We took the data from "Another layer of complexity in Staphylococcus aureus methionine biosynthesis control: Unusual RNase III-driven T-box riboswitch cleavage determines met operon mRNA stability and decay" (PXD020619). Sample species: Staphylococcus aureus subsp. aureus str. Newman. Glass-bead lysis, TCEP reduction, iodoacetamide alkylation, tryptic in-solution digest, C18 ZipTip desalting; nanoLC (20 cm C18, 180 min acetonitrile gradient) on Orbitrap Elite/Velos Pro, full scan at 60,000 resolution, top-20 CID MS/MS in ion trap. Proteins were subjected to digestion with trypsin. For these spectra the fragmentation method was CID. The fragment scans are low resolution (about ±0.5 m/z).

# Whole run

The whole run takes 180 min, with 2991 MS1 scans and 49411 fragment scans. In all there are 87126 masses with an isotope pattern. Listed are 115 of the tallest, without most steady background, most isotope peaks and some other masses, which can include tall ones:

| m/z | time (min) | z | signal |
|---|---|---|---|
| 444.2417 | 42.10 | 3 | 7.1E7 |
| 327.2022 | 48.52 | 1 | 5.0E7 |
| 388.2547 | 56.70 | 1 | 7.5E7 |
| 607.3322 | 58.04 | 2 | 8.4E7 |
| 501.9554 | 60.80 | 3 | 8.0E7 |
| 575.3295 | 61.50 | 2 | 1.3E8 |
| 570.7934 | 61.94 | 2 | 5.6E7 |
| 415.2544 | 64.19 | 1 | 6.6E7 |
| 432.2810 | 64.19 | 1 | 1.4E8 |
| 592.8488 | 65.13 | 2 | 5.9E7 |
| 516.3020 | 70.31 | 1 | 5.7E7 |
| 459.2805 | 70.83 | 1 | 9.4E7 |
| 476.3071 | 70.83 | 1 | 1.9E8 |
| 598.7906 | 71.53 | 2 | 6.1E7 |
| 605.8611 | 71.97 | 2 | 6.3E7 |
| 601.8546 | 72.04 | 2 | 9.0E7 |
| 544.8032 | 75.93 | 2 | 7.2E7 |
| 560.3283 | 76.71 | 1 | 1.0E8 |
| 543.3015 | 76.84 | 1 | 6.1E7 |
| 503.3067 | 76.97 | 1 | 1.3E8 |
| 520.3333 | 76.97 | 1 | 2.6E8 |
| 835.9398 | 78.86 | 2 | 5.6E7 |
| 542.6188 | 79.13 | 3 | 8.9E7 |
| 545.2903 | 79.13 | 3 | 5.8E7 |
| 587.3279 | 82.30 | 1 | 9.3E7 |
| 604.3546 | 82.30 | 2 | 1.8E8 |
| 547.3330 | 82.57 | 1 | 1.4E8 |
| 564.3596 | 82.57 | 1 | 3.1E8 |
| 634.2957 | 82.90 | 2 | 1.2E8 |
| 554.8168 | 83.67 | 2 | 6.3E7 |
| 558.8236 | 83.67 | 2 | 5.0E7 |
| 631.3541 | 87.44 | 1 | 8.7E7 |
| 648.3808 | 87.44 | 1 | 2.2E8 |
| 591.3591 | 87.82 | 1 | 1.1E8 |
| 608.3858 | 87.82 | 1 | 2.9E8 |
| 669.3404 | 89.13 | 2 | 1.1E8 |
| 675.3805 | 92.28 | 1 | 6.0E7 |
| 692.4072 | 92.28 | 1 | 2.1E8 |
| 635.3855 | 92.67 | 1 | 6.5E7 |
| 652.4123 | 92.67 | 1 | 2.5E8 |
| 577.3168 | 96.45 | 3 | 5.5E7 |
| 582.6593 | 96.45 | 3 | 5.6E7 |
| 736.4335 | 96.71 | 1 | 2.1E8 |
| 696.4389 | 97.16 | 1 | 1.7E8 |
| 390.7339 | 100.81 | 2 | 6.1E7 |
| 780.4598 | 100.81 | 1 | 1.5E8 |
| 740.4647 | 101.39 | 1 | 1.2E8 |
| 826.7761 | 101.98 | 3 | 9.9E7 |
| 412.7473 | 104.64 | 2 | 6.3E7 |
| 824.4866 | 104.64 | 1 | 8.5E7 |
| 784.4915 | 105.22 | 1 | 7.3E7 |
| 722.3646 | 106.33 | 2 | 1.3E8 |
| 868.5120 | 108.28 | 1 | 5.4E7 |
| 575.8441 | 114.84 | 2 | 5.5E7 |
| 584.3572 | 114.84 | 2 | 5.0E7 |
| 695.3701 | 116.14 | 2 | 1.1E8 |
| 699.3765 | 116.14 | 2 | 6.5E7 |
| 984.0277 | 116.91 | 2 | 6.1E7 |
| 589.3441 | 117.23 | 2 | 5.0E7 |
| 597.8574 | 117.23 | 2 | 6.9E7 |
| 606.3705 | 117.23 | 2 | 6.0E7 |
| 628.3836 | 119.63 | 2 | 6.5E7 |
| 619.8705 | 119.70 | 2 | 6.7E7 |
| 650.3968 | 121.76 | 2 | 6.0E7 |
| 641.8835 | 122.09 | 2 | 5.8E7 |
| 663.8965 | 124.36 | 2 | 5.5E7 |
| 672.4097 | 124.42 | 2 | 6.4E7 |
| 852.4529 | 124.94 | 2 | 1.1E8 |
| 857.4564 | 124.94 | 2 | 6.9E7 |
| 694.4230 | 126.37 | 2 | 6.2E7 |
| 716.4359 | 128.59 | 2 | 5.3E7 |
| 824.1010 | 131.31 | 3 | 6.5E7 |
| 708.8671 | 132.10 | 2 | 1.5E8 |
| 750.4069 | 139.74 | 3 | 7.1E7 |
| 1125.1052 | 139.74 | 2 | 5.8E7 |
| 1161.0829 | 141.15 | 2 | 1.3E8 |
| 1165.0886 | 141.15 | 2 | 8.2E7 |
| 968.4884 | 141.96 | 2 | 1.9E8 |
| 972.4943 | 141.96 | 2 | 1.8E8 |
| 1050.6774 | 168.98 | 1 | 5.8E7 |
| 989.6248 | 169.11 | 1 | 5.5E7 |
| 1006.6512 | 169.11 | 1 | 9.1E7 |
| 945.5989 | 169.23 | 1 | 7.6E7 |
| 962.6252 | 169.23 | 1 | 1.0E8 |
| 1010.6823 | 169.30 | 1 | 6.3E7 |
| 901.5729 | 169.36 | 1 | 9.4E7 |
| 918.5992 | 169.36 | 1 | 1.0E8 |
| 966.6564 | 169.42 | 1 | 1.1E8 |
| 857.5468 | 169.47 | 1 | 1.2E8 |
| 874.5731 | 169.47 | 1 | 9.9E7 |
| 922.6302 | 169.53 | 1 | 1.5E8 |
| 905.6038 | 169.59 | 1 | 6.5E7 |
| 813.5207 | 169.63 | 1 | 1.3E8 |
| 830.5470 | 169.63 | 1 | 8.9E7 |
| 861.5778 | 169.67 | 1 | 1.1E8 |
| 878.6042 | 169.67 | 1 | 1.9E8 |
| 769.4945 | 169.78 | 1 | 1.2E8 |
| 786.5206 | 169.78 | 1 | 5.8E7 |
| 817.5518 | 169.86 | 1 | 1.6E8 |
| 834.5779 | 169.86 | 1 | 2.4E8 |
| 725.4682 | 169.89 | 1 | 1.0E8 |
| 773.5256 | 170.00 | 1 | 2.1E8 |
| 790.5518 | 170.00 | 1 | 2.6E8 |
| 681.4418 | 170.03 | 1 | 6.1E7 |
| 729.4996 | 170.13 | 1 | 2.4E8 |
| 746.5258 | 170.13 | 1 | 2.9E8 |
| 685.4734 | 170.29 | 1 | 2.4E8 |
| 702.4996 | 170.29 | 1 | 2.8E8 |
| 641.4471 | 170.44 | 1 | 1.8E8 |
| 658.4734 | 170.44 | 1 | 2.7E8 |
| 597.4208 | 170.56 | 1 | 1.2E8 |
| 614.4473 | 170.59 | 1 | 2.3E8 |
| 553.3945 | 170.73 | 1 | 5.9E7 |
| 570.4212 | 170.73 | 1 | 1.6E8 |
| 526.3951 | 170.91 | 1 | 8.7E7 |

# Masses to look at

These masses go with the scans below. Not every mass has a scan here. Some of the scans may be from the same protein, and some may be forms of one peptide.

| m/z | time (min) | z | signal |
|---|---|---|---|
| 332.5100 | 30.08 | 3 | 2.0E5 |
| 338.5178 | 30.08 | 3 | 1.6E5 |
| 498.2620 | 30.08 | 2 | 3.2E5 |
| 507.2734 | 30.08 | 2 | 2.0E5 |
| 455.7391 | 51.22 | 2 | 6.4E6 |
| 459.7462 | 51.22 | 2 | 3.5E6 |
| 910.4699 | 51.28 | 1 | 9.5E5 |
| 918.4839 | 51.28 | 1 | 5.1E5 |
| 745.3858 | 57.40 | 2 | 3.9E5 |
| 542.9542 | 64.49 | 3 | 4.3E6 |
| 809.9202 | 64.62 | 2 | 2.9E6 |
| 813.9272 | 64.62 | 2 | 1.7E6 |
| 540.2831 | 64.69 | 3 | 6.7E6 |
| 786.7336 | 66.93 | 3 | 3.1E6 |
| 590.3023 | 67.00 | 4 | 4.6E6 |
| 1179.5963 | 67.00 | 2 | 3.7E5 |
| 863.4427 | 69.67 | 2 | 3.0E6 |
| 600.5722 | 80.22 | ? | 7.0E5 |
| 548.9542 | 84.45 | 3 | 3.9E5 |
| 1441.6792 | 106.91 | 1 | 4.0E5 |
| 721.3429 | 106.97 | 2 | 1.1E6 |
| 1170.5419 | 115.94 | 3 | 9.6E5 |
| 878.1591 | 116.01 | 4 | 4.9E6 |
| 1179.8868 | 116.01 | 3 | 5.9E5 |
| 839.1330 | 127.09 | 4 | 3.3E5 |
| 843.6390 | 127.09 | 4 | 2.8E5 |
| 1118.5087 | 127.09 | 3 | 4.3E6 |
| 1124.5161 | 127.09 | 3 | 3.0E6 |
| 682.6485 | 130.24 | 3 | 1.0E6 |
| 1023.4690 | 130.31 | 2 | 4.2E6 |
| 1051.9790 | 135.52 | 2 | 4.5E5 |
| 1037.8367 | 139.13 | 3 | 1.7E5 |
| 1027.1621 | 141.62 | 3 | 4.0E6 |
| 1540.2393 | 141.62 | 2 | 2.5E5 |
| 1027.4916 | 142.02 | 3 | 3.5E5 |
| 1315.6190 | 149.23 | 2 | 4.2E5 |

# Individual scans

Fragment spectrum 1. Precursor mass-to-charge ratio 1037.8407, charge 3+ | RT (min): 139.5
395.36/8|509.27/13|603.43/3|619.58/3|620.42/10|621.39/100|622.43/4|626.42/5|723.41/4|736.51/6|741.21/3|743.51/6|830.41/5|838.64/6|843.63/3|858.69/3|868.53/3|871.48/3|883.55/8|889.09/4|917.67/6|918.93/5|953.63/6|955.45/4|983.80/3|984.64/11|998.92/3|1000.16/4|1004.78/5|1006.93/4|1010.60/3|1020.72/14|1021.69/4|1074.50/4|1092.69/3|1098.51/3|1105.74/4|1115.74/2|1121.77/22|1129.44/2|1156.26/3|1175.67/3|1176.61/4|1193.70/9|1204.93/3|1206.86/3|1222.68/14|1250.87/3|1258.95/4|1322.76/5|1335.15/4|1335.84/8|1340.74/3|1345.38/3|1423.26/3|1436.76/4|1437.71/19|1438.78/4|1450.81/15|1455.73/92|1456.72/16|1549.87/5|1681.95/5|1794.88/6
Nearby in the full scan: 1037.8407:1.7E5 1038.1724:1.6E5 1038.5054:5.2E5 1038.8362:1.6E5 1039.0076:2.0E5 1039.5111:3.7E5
Labelled peaks: 743.51 -> y7 | 838.64 -> b15++ | 871.48 -> y8 | 889.09 -> b16++ | 917.67 -> b8 | 953.63 -> b17++ | 1105.74 -> y10 | 1206.86 -> y11 | 1335.84 -> y12 | 1340.74 -> b12-H2O | 1436.76 -> y13 | 1450.81 -> y26-H2O++ | 1549.87 -> y14
ID: GK(+8)ENAFFDPNTEM(ox)GLTETAYQFTAGVLK(+8) (prob. 80%)
From: Glutamine synthetase (glnA, P0A040), if the peptide is right

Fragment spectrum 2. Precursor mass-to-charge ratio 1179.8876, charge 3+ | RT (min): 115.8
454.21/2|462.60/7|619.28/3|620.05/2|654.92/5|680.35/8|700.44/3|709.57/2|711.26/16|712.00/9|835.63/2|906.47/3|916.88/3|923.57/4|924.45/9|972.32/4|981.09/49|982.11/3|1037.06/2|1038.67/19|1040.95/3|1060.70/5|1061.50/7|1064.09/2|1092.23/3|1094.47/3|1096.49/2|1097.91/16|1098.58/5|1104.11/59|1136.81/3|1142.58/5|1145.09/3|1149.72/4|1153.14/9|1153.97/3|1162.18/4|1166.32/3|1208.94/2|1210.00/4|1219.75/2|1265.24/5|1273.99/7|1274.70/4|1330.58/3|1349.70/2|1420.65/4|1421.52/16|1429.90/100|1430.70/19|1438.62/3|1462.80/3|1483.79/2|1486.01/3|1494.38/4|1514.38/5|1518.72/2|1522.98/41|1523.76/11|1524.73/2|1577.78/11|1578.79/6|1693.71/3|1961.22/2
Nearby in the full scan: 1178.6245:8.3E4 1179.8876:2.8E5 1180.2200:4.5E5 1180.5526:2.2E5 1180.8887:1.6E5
Labelled peaks: 619.28 -> y10++ | 654.92 -> y11++ | 680.35 -> b6 | 711.26 -> y12++ | 906.47 -> y7-H2O | 924.45 -> y7 | 981.09 -> y17++ | 1038.67 -> y18++ | 1097.91 -> y29-H2O+++ | 1104.11 -> y29+++ | 1153.14 -> y20++ | 1265.24 -> y22-H2O++ | 1273.99 -> y22++ | 1420.65 -> y25-H2O++ | 1421.52 -> y12 | 1429.90 -> y25++ | 1462.80 -> b13 | 1494.38 -> y26++ | 1522.98 -> y27++ | 1577.78 -> b14 | 1578.79 -> b14 isotope
ID: LDEK(+8)GEPTLELNDDGGYFDLAPTDLGENC(cam)R(+10)R(+10) (prob. 99%)
From: Glutamine synthetase (glnA, P0A040)

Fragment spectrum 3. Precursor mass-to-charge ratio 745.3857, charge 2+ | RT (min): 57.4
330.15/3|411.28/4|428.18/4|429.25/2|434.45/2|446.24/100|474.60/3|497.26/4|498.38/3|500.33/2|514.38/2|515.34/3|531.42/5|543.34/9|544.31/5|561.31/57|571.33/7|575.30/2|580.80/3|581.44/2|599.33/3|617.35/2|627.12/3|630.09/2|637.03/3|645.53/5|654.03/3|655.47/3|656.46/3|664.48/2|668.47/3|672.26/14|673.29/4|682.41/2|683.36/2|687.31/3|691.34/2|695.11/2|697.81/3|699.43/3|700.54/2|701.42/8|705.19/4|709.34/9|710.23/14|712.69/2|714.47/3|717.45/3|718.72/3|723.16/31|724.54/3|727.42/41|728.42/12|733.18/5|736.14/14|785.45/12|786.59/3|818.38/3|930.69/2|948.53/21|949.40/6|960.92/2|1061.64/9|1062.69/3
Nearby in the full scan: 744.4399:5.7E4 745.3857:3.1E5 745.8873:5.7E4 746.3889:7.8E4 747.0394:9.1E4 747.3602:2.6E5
Labelled peaks: 330.15 -> b3 | 411.28 -> b4-H2O | 429.25 -> b4 | 514.38 -> a5 | 571.33 -> y5 | 672.26 -> y6 | 673.29 -> y6 isotope | 687.31 -> b6-H2O | 710.23 -> y12++ | 736.14 -> p-H2O++ | 785.45 -> y7 | 786.59 -> y7 isotope | 818.38 -> b7 | 948.53 -> y8 | 949.40 -> y8 isotope | 1061.64 -> y9 | 1062.69 -> y9 isotope
ID: AEEVLYITHATSR (prob. 99%)
From: ATP-dependent DNA helicase PcrA (pcrA, P64318)

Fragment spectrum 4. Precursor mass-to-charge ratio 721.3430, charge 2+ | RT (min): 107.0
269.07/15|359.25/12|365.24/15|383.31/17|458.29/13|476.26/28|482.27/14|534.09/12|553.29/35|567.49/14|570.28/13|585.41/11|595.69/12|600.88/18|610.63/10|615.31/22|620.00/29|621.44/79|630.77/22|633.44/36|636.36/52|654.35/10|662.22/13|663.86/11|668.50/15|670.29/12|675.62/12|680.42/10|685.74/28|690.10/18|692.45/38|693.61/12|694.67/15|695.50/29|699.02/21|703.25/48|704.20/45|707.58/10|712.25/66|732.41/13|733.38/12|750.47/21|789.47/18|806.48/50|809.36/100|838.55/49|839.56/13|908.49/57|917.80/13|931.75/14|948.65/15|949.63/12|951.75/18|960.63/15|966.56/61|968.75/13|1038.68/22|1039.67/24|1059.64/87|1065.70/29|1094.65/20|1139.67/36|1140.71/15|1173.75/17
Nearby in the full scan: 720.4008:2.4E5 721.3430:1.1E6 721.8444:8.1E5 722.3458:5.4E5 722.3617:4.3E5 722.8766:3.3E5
Labelled peaks: 269.07 -> y2 | 359.25 -> b4-H2O | 365.24 -> y3-H2O | 383.31 -> y3 | 458.29 -> b5-H2O | 476.26 -> b5 | 482.27 -> y4 | 636.36 -> b6 | 692.45 -> y6 | 693.61 -> y6 isotope | 712.25 -> p-H2O++ | 732.41 -> b7-H2O | 750.47 -> b7 | 789.47 -> y7-NH3 | 806.48 -> y7 | 960.63 -> b9 | 966.56 -> y8 | 1059.64 -> b10 | 1065.70 -> y9 | 1173.75 -> b11
ID: GFTAVC(cam)NPLVNSY (prob. 99%)
From: Glutamine synthetase (glnA, P0A040)

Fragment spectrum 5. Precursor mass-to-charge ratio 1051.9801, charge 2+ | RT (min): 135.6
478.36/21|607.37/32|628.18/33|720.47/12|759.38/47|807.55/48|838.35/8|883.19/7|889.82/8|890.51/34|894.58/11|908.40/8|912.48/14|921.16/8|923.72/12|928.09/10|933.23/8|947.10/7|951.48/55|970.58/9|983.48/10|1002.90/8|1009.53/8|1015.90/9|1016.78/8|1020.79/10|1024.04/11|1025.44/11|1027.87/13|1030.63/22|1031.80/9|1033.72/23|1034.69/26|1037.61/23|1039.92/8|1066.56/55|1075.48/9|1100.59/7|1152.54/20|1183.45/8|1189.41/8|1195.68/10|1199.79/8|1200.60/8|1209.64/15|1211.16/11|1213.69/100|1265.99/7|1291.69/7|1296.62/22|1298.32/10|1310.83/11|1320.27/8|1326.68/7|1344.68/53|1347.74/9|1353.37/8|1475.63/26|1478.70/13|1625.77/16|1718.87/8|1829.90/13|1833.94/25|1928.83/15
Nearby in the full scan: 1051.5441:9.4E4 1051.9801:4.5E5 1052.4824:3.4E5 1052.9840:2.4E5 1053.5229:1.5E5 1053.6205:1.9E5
Labelled peaks: 478.36 -> y4 | 607.37 -> y5 | 628.18 -> b5 | 720.47 -> y6 | 759.38 -> b6 | 807.55 -> y7 | 890.51 -> b7 | 894.58 -> y8 | 951.48 -> y9 | 1009.53 -> a8 | 1037.61 -> b8 | 1066.56 -> y10 | 1152.54 -> b9 | 1195.68 -> y11-H2O | 1209.64 -> b10 | 1213.69 -> y11 | 1296.62 -> b11 | 1326.68 -> y12-H2O | 1344.68 -> y12 | 1475.63 -> y13 | 1478.70 -> b13-H2O | 1625.77 -> b14 | 1718.87 -> y15 | 1829.90 -> b16 | 1833.94 -> y16 | 1928.83 -> b17
ID: (cam)-VLDNEMMFDGSSIEGFVR (prob. 75%)
From: Glutamine synthetase (glnA, P0A040), if the peptide is right

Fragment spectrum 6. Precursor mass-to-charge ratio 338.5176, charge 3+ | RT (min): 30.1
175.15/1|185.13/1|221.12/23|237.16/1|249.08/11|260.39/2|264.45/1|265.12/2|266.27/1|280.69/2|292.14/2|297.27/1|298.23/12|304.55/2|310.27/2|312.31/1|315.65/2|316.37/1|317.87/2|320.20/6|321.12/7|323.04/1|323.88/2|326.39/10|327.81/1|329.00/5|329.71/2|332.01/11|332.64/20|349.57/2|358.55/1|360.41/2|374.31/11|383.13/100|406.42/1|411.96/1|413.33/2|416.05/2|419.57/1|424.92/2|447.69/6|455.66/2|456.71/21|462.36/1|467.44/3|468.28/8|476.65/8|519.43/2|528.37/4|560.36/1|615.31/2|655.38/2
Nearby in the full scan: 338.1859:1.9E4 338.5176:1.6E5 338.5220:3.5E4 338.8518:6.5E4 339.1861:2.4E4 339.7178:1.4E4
Labelled peaks: 221.12 -> a2 | 249.08 -> b2 | 298.23 -> y2 | 374.31 -> y6-H2O++ | 383.13 -> y6++ | 456.71 -> y7++ | 468.28 -> b4-H2O | 528.37 -> y4
ID: TFTK(+8)DDIR(+10) (prob. 99%)
From: Glutamine synthetase (glnA, P0A040)

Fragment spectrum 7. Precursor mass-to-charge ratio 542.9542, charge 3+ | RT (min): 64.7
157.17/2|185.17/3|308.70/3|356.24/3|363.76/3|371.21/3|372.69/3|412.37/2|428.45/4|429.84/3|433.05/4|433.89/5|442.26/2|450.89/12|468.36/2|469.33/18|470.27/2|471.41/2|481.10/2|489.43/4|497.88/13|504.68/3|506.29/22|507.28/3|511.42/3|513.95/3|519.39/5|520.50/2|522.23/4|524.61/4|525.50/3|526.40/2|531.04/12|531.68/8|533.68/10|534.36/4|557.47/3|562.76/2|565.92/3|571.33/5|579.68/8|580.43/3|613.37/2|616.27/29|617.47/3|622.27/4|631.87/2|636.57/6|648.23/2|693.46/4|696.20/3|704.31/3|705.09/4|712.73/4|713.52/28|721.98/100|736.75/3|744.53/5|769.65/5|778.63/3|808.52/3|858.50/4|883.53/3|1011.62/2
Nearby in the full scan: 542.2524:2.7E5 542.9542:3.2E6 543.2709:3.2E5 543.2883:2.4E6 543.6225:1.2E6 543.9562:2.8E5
Labelled peaks: 157.17 -> a2 | 185.17 -> b2 | 429.84 -> y7++ | 469.33 -> y4 | 470.27 -> y4 isotope | 506.29 -> b9++ | 511.42 -> y8++ | 616.27 -> y5 | 721.98 -> y12++ | 744.53 -> y6 | 778.63 -> y13++ | 858.50 -> y7 | 883.53 -> b8 | 1011.62 -> b9
ID: ALGNHIYNQFINSK(+8) (prob. 99%)
From: Glutamine synthetase (glnA, P0A040)

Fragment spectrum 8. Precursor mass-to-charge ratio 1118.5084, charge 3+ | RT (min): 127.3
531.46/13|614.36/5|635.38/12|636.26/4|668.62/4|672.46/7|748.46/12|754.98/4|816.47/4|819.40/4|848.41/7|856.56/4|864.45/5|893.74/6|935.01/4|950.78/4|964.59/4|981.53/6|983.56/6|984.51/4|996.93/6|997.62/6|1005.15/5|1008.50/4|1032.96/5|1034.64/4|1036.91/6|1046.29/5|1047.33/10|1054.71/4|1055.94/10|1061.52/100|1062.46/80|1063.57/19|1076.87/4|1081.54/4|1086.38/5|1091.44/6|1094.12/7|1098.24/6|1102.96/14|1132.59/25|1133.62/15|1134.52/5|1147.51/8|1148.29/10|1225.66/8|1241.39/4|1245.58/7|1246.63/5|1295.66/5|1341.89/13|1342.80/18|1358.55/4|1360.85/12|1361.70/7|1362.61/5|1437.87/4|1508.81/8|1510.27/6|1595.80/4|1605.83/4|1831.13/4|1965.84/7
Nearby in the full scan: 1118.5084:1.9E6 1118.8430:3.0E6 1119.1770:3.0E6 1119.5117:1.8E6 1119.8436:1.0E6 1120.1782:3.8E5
Labelled peaks: 531.46 -> y9++ | 635.38 -> y5 | 636.26 -> y5 isotope | 672.46 -> b6 | 748.46 -> y6 | 864.45 -> y15++ | 964.59 -> y8 | 983.56 -> b9 | 984.51 -> b9 isotope | 997.62 -> b18++ | 1055.94 -> y19-H2O++ | 1061.52 -> y9 | 1062.46 -> y9 isotope | 1102.96 -> b20-H2O++ or b20-NH3++ | 1132.59 -> y10 | 1133.62 -> y10 isotope | 1225.66 -> b11 | 1341.89 -> y24++ | 1342.80 -> y12-H2O | 1510.27 -> b28++
ID: LDEKGEPTLELNDDGGYFDLAPTDLGENC(cam)R (prob. 90%)
From: Glutamine synthetase (glnA, P0A040)

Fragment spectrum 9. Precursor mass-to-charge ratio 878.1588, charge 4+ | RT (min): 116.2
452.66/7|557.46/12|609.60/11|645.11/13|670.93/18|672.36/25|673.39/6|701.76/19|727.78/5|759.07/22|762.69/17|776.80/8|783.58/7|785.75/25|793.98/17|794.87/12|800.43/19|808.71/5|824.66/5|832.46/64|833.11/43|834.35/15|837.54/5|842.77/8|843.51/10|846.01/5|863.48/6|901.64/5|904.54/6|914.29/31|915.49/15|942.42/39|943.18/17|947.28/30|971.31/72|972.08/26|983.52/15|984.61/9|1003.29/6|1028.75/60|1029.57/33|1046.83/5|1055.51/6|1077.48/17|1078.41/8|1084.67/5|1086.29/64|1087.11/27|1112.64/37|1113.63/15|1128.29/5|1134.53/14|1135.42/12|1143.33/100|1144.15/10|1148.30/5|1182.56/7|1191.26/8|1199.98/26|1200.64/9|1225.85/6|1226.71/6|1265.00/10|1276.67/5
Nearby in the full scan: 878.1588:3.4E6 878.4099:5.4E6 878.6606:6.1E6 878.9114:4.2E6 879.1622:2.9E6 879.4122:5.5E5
Compared with scan 8, the neutral mass is about 156.10 Da heavier. Recurring here: scan 8's b6 and b9. Moved by the same mass, divided by the ion's charge: that scan's y6 to 904.54 (y7 here), y15++ to 942.42 (y16++ here).
Labelled peaks: 452.66 -> y7++ | 609.60 -> y10++ or y15+++ | 672.36 -> b6 | 673.39 -> b6 isotope | 727.78 -> b13++ | 759.07 -> y13++ | 762.69 -> y20+++ | 785.75 -> b14++ | 800.43 -> y21+++ | 832.46 -> y14++ | 904.54 -> y7 | 914.29 -> y15++ | 942.42 -> y16++ | 971.31 -> y17++ | 983.52 -> b9 | 984.61 -> b9 isotope | 1028.75 -> y18++ | 1086.29 -> y19++ | 1112.64 -> b10 | 1113.63 -> b10 isotope | 1143.33 -> y20++ | 1199.98 -> y21++ | 1200.64 -> y10-NH3
ID: LDEKGEPTLELNDDGGYFDLAPTDLGENC(cam)RR (prob. 99%)
From: Glutamine synthetase (glnA, P0A040)

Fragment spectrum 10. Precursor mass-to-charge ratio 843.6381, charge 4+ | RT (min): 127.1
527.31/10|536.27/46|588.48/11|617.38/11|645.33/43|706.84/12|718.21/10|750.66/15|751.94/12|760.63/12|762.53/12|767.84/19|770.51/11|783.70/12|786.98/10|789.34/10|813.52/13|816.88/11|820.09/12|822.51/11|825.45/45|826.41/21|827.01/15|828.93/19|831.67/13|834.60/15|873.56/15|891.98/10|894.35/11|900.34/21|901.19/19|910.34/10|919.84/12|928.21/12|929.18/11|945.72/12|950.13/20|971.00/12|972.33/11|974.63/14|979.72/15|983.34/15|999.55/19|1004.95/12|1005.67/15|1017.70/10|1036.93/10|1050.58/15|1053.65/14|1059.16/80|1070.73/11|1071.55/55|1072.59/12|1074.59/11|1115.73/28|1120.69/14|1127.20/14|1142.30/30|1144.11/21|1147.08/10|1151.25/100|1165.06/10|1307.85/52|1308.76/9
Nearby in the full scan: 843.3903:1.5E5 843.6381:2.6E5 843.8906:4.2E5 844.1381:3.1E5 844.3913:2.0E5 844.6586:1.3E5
Labelled peaks: 536.27 -> y9++ | 588.48 -> y4 | 617.38 -> b11++ | 645.33 -> y5 | 873.56 -> y7 | 928.21 -> b17++ | 974.63 -> y8 or b9-NH3 | 1059.16 -> b19++ | 1071.55 -> y9 | 1072.59 -> y9 isotope | 1115.73 -> b20++ | 1120.69 -> b10 | 1142.30 -> y10 or b21-H2O++ | 1151.25 -> b21++ | 1307.85 -> b24++
ID: LDEK(+8)GEPTLELNDDGGYFDLAPTDLGENC(cam)R(+10) (prob. 90%)
From: Glutamine synthetase (glnA, P0A040)

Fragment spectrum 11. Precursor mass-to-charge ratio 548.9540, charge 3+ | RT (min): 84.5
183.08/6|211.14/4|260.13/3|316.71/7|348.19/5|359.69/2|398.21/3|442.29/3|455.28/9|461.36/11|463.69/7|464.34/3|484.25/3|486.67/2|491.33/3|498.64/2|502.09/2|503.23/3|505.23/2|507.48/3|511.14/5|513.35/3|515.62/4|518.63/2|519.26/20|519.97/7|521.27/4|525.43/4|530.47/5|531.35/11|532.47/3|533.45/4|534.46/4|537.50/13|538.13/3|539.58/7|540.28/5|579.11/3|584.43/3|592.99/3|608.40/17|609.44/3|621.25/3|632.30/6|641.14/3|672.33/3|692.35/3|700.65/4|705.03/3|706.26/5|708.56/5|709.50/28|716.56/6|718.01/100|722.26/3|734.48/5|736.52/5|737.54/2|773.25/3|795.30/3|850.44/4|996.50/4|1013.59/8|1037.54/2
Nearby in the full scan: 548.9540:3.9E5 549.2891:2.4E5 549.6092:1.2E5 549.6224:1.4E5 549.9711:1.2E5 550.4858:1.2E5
Labelled peaks: 211.14 -> b2 | 348.19 -> y3 | 455.28 -> b8++ | 461.36 -> y4 | 507.48 -> y8++ | 519.26 -> b5 or b9++ | 592.99 -> b10++ | 608.40 -> y5 | 609.44 -> y5 isotope | 718.01 -> y12++ | 736.52 -> y6 | 737.54 -> y6 isotope | 850.44 -> y7 | 1013.59 -> y8 | 1037.54 -> b9
ID: (+26)-ALGNHIYNQFINSK (prob. 80%)
From: Glutamine synthetase (glnA, P0A040), if the peptide is right

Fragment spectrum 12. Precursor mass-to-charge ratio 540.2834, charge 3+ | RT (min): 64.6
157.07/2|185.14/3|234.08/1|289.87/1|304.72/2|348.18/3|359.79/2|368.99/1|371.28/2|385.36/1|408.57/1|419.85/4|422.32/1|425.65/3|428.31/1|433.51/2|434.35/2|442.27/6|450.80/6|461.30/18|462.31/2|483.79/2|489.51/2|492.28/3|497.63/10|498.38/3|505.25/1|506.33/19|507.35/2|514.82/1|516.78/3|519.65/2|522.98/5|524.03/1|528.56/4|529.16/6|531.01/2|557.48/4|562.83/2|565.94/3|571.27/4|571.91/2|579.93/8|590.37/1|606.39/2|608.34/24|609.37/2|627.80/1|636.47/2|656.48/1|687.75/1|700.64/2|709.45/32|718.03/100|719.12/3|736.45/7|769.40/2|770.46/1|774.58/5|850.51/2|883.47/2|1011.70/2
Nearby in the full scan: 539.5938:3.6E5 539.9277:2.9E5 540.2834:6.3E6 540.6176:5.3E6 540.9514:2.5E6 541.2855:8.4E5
Against scan 7, this peptide measures about 8.01 Da lighter. Shared peaks include that scan's b2, b8 and b9++. Shifted by that mass, divided by the ion's charge: that scan's y4 to 461.30, y5 to 608.34, y6 to 736.45, y7 to 850.51, y7++ to 425.65.
Labelled peaks: 157.07 -> a2 | 185.14 -> b2 | 348.18 -> y3 | 425.65 -> y7++ | 442.27 -> b8++ | 461.30 -> y4 | 462.31 -> y4 isotope | 497.63 -> b9-H2O++ or b9-NH3++ | 506.33 -> b9++ | 579.93 -> b10++ | 606.39 -> b6 | 608.34 -> y5 | 609.37 -> y5 isotope | 718.03 -> y12++ | 736.45 -> y6 | 769.40 -> b7 | 770.46 -> b7 isotope | 774.58 -> y13++ | 850.51 -> y7 | 883.47 -> b8
ID: ALGNHIYNQFINSK (prob. 99%)
From: Glutamine synthetase (glnA, P0A040)

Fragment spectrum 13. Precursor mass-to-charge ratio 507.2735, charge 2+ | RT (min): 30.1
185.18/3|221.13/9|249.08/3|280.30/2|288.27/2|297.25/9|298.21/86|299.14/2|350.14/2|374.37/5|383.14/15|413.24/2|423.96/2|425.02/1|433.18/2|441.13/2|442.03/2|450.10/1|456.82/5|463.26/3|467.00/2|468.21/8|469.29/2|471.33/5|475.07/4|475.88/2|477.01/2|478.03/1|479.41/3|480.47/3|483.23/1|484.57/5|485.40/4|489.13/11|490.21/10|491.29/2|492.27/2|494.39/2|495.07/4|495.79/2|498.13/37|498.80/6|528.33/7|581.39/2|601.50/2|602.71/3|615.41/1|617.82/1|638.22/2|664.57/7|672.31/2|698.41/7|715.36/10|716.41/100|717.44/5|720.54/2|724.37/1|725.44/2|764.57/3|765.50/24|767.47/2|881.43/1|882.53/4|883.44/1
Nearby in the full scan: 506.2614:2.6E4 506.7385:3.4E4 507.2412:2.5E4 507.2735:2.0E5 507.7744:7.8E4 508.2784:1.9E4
The same neutral mass as scan 6, at another charge and at about the same time. Shared peaks include that scan's b2, y2, y4, y6++ and y7++.
Labelled peaks: 185.18 -> y1 | 221.13 -> a2 | 249.08 -> b2 | 280.30 -> y2-H2O | 298.21 -> y2 | 350.14 -> b3 | 383.14 -> y6++ | 456.82 -> y7++ | 498.13 -> p-H2O++ | 528.33 -> y4 | 601.50 -> b5 | 664.57 -> y5 | 698.41 -> b6-H2O | 716.41 -> b6 | 717.44 -> b6 isotope | 765.50 -> y6
ID: TFTK(+8)DDIR(+10) (prob. 99%)
From: Glutamine synthetase (glnA, P0A040)

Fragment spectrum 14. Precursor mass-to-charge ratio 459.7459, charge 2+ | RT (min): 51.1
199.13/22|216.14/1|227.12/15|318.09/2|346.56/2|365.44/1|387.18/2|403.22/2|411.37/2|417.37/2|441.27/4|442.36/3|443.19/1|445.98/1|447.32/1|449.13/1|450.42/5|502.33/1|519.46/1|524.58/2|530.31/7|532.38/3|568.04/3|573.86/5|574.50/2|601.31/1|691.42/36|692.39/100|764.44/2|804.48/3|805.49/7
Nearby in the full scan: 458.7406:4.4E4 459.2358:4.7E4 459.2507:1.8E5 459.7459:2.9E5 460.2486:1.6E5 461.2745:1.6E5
Labelled peaks: 199.13 -> a2 | 227.12 -> b2 | 417.37 -> y3 | 502.33 -> b4 | 532.38 -> y4 | 692.39 -> y5 | 764.44 -> b6 | 805.49 -> y6
ID: LIC(cam)DVYK(+8) (prob. 99%)
From: Glutamine synthetase (glnA, P0A040)

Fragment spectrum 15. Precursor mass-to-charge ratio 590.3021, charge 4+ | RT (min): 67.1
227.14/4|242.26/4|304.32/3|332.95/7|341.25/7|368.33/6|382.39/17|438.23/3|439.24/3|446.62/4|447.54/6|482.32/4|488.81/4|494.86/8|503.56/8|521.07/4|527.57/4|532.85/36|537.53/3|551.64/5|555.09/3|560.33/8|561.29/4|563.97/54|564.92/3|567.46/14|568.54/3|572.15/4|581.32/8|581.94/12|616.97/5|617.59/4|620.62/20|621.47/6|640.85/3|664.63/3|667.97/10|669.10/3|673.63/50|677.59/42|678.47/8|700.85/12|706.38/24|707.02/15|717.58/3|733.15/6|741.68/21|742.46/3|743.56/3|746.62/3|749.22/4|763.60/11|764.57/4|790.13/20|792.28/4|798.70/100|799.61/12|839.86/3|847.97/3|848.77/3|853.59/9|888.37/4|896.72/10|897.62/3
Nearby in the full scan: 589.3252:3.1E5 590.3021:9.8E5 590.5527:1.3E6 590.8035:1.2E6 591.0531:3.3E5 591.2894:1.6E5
Labelled peaks: 242.26 -> b2 | 304.32 -> y2 | 341.25 -> b3 | 382.39 -> b7++ | 503.56 -> b9++ | 532.85 -> y12+++ | 563.97 -> y8++ | 567.46 -> b5 | 568.54 -> b5 isotope | 616.97 -> b11++ | 620.62 -> y9++ | 664.63 -> b6 | 673.63 -> y16+++ | 677.59 -> y10++ | 741.68 -> y11++ | 763.60 -> b7 | 764.57 -> b7 isotope | 798.70 -> y12++ | 847.97 -> y13++ | 896.72 -> y14++
ID: LKVPEPVNQNIYEMNREER (prob. 99%)
From: Glutamine synthetase (glnA, P0A040)

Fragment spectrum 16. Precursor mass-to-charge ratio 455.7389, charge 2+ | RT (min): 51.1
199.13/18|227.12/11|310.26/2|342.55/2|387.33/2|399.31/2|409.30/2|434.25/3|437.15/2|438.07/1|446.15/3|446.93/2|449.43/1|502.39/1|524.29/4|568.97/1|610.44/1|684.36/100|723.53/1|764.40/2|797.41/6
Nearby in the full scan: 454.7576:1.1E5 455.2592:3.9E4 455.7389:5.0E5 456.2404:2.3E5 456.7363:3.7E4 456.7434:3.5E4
Compared with scan 14, this peptide measures about 8.01 Da lighter. The peaks in common include scan 14's b2 and b6. Shifted by that mass: that scan's y3 to 409.30, y4 to 524.29, y5 to 684.36, y6 to 797.41.
Labelled peaks: 199.13 -> a2 | 227.12 -> b2 | 310.26 -> y2 | 387.33 -> b3 | 409.30 -> y3 | 524.29 -> y4 | 684.36 -> y5 | 764.40 -> b6 | 797.41 -> y6
ID: LIC(cam)DVYK (prob. 99%)
From: Glutamine synthetase (glnA, P0A040)

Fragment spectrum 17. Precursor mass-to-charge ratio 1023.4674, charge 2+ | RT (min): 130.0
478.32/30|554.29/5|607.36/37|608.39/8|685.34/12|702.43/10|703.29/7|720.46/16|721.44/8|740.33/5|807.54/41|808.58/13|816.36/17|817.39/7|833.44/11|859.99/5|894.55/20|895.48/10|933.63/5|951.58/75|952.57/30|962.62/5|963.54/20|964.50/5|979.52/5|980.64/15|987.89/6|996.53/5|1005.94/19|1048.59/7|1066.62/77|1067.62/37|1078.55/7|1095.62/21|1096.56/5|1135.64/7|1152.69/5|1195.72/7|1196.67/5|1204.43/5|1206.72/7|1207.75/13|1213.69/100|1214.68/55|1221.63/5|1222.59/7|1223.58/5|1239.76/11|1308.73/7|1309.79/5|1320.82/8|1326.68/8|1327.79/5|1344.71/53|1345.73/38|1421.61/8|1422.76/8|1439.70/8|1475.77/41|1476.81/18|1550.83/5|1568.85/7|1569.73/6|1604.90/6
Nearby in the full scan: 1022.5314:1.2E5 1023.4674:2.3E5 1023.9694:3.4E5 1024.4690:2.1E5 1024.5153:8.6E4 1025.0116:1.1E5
Labelled peaks: 478.32 -> y4 | 554.29 -> b5-NH3 | 607.36 -> y5 | 608.39 -> y5 isotope | 685.34 -> b6-NH3 | 702.43 -> b6 | 720.46 -> y6 | 721.44 -> y6 isotope | 807.54 -> y7 | 808.58 -> y7 isotope | 816.36 -> b7-NH3 | 817.39 -> b7-NH3 isotope | 833.44 -> b7 | 859.99 -> y15++ | 894.55 -> y8 | 895.48 -> y8 isotope | 933.63 -> y9-H2O | 951.58 -> y9 | 952.57 -> y9 isotope | 962.62 -> b8-H2O | 963.54 -> b8-NH3 | 964.50 -> b8-NH3 isotope | 980.64 -> b8 | 1048.59 -> y10-H2O | 1066.62 -> y10 | 1067.62 -> y10 isotope | 1078.55 -> b9-NH3 | 1095.62 -> b9 | 1096.56 -> b9 isotope | 1135.64 -> b10-NH3 | 1152.69 -> b10 | 1195.72 -> y11-H2O | 1213.69 -> y11 | 1214.68 -> y11 isotope | 1221.63 -> b11-H2O | 1222.59 -> b11-NH3 | 1223.58 -> b11-NH3 isotope | 1239.76 -> b11 | 1308.73 -> b12-H2O | 1309.79 -> b12-H2O isotope | 1344.71 -> y12 | 1345.73 -> y12 isotope | 1421.61 -> b13-H2O | 1439.70 -> b13 | 1475.77 -> y13 | 1476.81 -> y13 isotope | 1550.83 -> b14-H2O | 1568.85 -> b14 | 1569.73 -> b14 isotope | 1604.90 -> y14
ID: VLDNEMMFDGSSIEGFVR (prob. 99%)
From: Glutamine synthetase (glnA, P0A040)

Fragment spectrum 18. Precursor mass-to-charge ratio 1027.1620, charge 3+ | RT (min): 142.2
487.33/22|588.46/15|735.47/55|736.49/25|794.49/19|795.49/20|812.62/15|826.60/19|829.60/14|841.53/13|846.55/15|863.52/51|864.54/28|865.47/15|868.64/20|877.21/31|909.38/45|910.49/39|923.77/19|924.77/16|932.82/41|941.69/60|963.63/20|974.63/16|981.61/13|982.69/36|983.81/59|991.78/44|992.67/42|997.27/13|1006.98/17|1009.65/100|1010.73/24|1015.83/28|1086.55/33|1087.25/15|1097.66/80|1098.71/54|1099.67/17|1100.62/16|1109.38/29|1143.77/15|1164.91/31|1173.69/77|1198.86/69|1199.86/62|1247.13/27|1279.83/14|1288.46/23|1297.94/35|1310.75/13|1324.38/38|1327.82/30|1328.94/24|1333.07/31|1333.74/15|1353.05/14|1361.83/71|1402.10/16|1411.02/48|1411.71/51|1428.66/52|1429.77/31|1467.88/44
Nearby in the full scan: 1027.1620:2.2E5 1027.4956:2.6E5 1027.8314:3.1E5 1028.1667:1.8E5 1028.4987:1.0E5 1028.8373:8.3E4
Labelled peaks: 487.33 -> y5 | 588.46 -> y6 | 735.47 -> y7 | 736.49 -> y7 isotope | 794.49 -> b7 | 826.60 -> b15++ | 846.55 -> y8-NH3 | 863.52 -> y8 | 864.54 -> y8 isotope | 877.21 -> b16++ | 909.38 -> b8 | 941.69 -> b17++ | 991.78 -> b18++ | 1097.66 -> y10 | 1098.71 -> y10 isotope | 1109.38 -> b20++ | 1143.77 -> y21++ | 1198.86 -> y11 | 1199.86 -> y11 isotope | 1310.75 -> y12-NH3 | 1327.82 -> y12 | 1328.94 -> y12 isotope | 1333.07 -> b24++ | 1411.02 -> b26++ | 1428.66 -> y13 | 1429.77 -> y13 isotope
ID: GKENAFFDPNTEMGLTETAYQFTAGVLK (prob. 90%)
From: Glutamine synthetase (glnA, P0A040)

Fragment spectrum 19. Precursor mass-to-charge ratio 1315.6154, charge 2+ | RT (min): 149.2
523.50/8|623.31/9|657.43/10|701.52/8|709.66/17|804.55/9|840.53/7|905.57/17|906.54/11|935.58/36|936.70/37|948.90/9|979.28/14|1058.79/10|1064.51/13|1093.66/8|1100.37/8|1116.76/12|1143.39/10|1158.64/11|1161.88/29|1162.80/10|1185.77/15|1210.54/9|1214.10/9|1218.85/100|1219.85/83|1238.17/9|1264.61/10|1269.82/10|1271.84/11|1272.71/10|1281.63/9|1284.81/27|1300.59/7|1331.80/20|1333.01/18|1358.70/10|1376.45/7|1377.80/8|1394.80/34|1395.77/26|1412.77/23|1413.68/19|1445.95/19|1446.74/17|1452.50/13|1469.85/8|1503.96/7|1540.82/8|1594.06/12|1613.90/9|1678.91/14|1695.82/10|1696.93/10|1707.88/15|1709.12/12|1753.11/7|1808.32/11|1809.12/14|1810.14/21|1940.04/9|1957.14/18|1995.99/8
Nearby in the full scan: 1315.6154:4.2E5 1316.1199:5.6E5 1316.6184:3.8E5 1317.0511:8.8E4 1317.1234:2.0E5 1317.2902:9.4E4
Labelled peaks: 657.43 -> b6-H2O | 709.66 -> y5 | 804.55 -> b7-H2O | 905.57 -> b8-H2O | 906.54 -> b8-H2O isotope | 935.58 -> y7 | 1161.88 -> y9 | 1162.80 -> y9 isotope | 1185.77 -> b10 or y20++ | 1218.85 -> y10 | 1219.85 -> y10 isotope | 1281.63 -> b11-H2O | 1331.80 -> y11 | 1394.80 -> b12-H2O | 1412.77 -> b12 | 1413.68 -> b12 isotope | 1445.95 -> y12 | 1469.85 -> b13 | 1678.91 -> b15-NH3 | 1695.82 -> b15 | 1696.93 -> b15 isotope | 1707.88 -> y14 | 1809.12 -> y15 | 1995.99 -> y17-NH3
ID: EMEDLGFTDFNLGPEPEFFLFK(+8) (prob. 90%)
From: Glutamine synthetase (glnA, P0A040)

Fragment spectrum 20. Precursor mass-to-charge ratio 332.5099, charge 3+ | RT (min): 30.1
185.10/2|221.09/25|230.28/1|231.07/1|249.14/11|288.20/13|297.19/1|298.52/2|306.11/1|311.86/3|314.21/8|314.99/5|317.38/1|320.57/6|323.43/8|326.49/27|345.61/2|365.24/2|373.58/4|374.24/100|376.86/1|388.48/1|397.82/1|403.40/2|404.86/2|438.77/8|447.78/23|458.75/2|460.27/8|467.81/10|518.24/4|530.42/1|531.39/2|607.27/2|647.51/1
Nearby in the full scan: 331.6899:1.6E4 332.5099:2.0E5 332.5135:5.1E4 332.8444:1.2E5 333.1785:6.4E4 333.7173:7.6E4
Relative to scan 6, this peptide measures about 18.02 Da lighter. Recurring here: scan 6's b2. Moved by the same mass, divided by the ion's charge: scan 6's y6++ to 374.24, y7++ to 447.78.
Labelled peaks: 221.09 -> a2 | 249.14 -> b2 | 288.20 -> y2 | 326.49 -> p-H2O+++ | 374.24 -> y6++ | 403.40 -> y3 | 438.77 -> y7-H2O++ | 447.78 -> y7++ | 460.27 -> b4-H2O | 518.24 -> y4
ID: TFTKDDIR (prob. 99%)
From: Glutamine synthetase (glnA, P0A040)

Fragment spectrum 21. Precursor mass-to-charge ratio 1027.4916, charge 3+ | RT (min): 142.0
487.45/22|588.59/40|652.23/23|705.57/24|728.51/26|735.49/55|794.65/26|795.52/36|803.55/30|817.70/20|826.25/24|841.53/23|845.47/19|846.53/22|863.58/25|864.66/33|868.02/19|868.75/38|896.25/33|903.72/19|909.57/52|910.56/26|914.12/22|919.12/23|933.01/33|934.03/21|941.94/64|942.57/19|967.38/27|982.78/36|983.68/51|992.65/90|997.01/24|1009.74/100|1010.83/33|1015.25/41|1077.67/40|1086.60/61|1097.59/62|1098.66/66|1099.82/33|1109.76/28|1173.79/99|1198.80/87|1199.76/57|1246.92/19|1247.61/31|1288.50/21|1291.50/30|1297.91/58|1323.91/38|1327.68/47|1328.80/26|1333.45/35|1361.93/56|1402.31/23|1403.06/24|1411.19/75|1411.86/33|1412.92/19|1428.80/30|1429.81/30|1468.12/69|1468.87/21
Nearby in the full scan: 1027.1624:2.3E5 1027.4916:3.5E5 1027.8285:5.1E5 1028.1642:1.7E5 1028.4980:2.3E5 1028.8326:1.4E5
Relative to scan 18, the neutral mass is about 0.99 Da heavier. Shared peaks include scan 18's y5, y6, y7, y8, y10, y11, y12 and y13.
Labelled peaks: 487.45 -> y5 | 588.59 -> y6 | 735.49 -> y7 | 794.65 -> b7 | 846.53 -> y8-NH3 | 863.58 -> y8 | 909.57 -> b8 | 910.56 -> b8 isotope | 941.94 -> b17++ | 992.65 -> b18++ | 1086.60 -> y20++ | 1097.59 -> y10 | 1109.76 -> b20++ | 1173.79 -> b21++ | 1198.80 -> y11 | 1199.76 -> y11 isotope | 1291.50 -> y23++ | 1297.91 -> b23++ | 1327.68 -> y12 | 1328.80 -> y12 isotope | 1333.45 -> b24++ | 1361.93 -> b25++ | 1402.31 -> b26-H2O++ | 1411.19 -> b26++ | 1428.80 -> y13 | 1429.81 -> y13 isotope | 1468.12 -> b27++
ID: GKENAFFDPN(deam)TEMGLTETAYQFTAGVLK (prob. 70%); alternatively GKEN(deam)AFFDPNTEMGLTETAYQFTAGVLK (prob. 10%)
These differ only in where the modification sits.
From: Glutamine synthetase (glnA, P0A040), if the peptide is right

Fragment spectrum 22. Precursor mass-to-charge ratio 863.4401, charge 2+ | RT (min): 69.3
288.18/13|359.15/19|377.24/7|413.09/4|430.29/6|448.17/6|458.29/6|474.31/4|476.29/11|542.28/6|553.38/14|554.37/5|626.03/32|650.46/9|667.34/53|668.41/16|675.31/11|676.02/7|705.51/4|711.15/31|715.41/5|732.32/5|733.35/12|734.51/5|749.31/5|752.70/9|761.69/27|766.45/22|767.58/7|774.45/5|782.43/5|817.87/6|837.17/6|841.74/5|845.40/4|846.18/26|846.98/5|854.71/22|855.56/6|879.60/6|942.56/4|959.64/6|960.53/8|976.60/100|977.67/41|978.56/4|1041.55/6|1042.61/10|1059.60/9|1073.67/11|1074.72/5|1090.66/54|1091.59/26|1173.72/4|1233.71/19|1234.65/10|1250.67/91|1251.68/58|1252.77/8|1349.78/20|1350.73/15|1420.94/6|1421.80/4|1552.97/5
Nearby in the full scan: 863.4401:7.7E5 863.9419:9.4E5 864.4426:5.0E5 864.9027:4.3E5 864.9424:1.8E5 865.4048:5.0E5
Compared with scan 4, the neutral mass is about 284.19 Da heavier. Shared peaks include that scan's b5, b9, b10 and b11. Moved by the same mass: that scan's y2 to 553.38 (y4 here), y3 to 667.34 (y5 here), y4 to 766.45 (y6 here), y6 to 976.60 (y8 here), y7 to 1090.66 (y9 here).
Labelled peaks: 288.18 -> b3-H2O | 359.15 -> b4-H2O | 377.24 -> b4 | 458.29 -> b5-H2O | 476.29 -> b5 | 553.38 -> y4 | 554.37 -> y4 isotope | 626.03 -> y10++ | 650.46 -> y5-NH3 | 667.34 -> y5 | 668.41 -> y5 isotope | 675.31 -> y11++ | 711.15 -> y12++ | 732.32 -> b7-H2O | 733.35 -> b7-NH3 | 734.51 -> b7-NH3 isotope | 752.70 -> y13-H2O++ | 761.69 -> y13++ | 766.45 -> y6 | 767.58 -> y6 isotope | 854.71 -> p-H2O++ | 879.60 -> y7 | 942.56 -> b9-H2O | 959.64 -> y8-NH3 | 960.53 -> b9 | 976.60 -> y8 | 977.67 -> y8 isotope | 1041.55 -> b10-H2O | 1042.61 -> b10-NH3 | 1059.60 -> b10 | 1073.67 -> y9-NH3 | 1074.72 -> y9-NH3 isotope | 1090.66 -> y9 | 1091.59 -> y9 isotope | 1173.72 -> b11 | 1233.71 -> y10-NH3 | 1234.65 -> y10-NH3 isotope | 1250.67 -> y10 | 1251.68 -> y10 isotope | 1349.78 -> y11 | 1350.73 -> y11 isotope
ID: GFTAVC(cam)NPLVNSYKR (prob. 99%)
From: Glutamine synthetase (glnA, P0A040)

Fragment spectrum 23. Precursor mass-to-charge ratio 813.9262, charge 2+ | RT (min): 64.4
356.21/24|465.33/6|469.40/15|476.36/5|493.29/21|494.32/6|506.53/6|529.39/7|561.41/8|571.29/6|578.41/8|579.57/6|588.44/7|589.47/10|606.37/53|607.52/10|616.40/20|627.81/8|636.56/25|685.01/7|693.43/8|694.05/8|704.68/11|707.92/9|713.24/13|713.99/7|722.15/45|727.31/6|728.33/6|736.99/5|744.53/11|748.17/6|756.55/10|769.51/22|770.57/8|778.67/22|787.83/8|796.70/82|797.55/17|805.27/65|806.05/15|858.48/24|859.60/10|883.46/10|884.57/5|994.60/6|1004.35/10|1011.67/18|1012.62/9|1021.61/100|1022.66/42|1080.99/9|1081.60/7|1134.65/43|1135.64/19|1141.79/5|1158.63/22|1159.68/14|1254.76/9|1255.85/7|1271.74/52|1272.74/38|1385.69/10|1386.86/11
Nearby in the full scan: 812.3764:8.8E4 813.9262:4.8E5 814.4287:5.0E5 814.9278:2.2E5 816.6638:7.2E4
The same neutral mass as scan 7, in a different charge state and at about the same time. Shared peaks include scan 7's b8, b9, y4, y5, y6, y7, y12++ and y13++.
Labelled peaks: 356.21 -> y3 or b4 | 465.33 -> a5 | 469.40 -> y4 | 476.36 -> b5-NH3 | 493.29 -> b5 | 494.32 -> b5 isotope | 578.41 -> a6 | 588.44 -> b6-H2O | 589.47 -> b6-NH3 | 606.37 -> b6 | 607.52 -> b6 isotope | 616.40 -> y5 | 636.56 -> y10++ or b11++ | 722.15 -> y12++ | 736.99 -> b13++ | 744.53 -> y6 | 769.51 -> b7 | 770.57 -> b7 isotope | 778.67 -> y13++ | 805.27 -> p-H2O++ | 858.48 -> y7 | 859.60 -> y7 isotope | 883.46 -> b8 | 884.57 -> b8 isotope | 994.60 -> b9-NH3 | 1011.67 -> b9 | 1012.62 -> b9 isotope | 1021.61 -> y8 | 1022.66 -> y8 isotope | 1134.65 -> y9 | 1135.64 -> y9 isotope | 1158.63 -> b10 | 1159.68 -> b10 isotope | 1254.76 -> b11-NH3 or y10-NH3 | 1271.74 -> y10 | 1272.74 -> y10 isotope | 1385.69 -> y11 or b12
ID: ALGNHIYNQFINSK(+8) (prob. 99%)
From: Glutamine synthetase (glnA, P0A040)

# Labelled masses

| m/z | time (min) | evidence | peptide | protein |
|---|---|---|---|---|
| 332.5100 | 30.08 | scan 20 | TFTKDDIR | glnA |
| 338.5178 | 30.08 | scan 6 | TFTK(+8)DDIR(+10) | glnA |
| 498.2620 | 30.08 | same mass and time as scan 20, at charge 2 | TFTKDDIR | glnA |
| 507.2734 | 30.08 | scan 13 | TFTK(+8)DDIR(+10) | glnA |
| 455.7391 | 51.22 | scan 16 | LIC(cam)DVYK | glnA |
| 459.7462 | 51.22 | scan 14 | LIC(cam)DVYK(+8) | glnA |
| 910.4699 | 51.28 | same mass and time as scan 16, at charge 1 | LIC(cam)DVYK | glnA |
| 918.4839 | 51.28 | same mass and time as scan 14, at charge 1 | LIC(cam)DVYK(+8) | glnA |
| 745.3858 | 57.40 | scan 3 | AEEVLYITHATSR | pcrA |
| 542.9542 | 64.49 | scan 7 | ALGNHIYNQFINSK(+8) | glnA |
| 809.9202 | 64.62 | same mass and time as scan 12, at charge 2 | ALGNHIYNQFINSK | glnA |
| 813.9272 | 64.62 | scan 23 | ALGNHIYNQFINSK(+8) | glnA |
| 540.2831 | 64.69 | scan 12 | ALGNHIYNQFINSK | glnA |
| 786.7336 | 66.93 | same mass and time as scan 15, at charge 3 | LKVPEPVNQNIYEMNREER | glnA |
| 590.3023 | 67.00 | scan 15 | LKVPEPVNQNIYEMNREER | glnA |
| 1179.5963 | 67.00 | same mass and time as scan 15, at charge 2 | LKVPEPVNQNIYEMNREER | glnA |
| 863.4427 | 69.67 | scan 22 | GFTAVC(cam)NPLVNSYKR | glnA |
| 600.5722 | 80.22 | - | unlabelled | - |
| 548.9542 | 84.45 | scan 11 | (+26)-ALGNHIYNQFINSK (uncertain) | glnA, if the peptide is right |
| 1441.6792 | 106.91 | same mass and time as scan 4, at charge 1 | GFTAVC(cam)NPLVNSY | glnA |
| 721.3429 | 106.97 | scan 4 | GFTAVC(cam)NPLVNSY | glnA |
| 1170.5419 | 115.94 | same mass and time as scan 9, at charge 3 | LDEKGEPTLELNDDGGYFDLAPTDLGENC(cam)RR | glnA |
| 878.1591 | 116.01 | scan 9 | LDEKGEPTLELNDDGGYFDLAPTDLGENC(cam)RR | glnA |
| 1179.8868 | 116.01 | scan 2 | LDEK(+8)GEPTLELNDDGGYFDLAPTDLGENC(cam)R(+10)R(+10) | glnA |
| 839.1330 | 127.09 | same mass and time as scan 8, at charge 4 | LDEKGEPTLELNDDGGYFDLAPTDLGENC(cam)R | glnA |
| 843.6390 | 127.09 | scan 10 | LDEK(+8)GEPTLELNDDGGYFDLAPTDLGENC(cam)R(+10) | glnA |
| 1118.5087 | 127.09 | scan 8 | LDEKGEPTLELNDDGGYFDLAPTDLGENC(cam)R | glnA |
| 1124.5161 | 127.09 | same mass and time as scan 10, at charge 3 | LDEK(+8)GEPTLELNDDGGYFDLAPTDLGENC(cam)R(+10) | glnA |
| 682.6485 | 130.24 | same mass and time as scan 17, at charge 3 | VLDNEMMFDGSSIEGFVR | glnA |
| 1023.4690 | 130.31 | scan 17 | VLDNEMMFDGSSIEGFVR | glnA |
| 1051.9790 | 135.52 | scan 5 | (cam)-VLDNEMMFDGSSIEGFVR (uncertain) | glnA, if the peptide is right |
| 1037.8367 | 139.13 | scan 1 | GK(+8)ENAFFDPNTEM(ox)GLTETAYQFTAGVLK(+8) (uncertain) | glnA, if the peptide is right |
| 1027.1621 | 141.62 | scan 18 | GKENAFFDPNTEMGLTETAYQFTAGVLK | glnA |
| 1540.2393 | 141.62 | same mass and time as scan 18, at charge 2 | GKENAFFDPNTEMGLTETAYQFTAGVLK | glnA |
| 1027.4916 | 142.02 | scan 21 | GKENAFFDPN(deam)TEMGLTETAYQFTAGVLK (uncertain) | glnA, if the peptide is right |
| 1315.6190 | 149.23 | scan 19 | EMEDLGFTDFNLGPEPEFFLFK(+8) | glnA |

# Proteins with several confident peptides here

- Scans 2, 4, 6, 7, 8, 9, 10, 12, 13, 14, 15, 16, 17, 18, 19, 20, 22 and 23: 11 peptides of Glutamine synthetase (glnA, P0A040). These scans cover residues 5-12, 47-64, 94-100, 120-172, 255-282, 286-300, 364-382 and 410-423 of its 446 residues. Scans 1, 5, 11 and 21 may belong here too.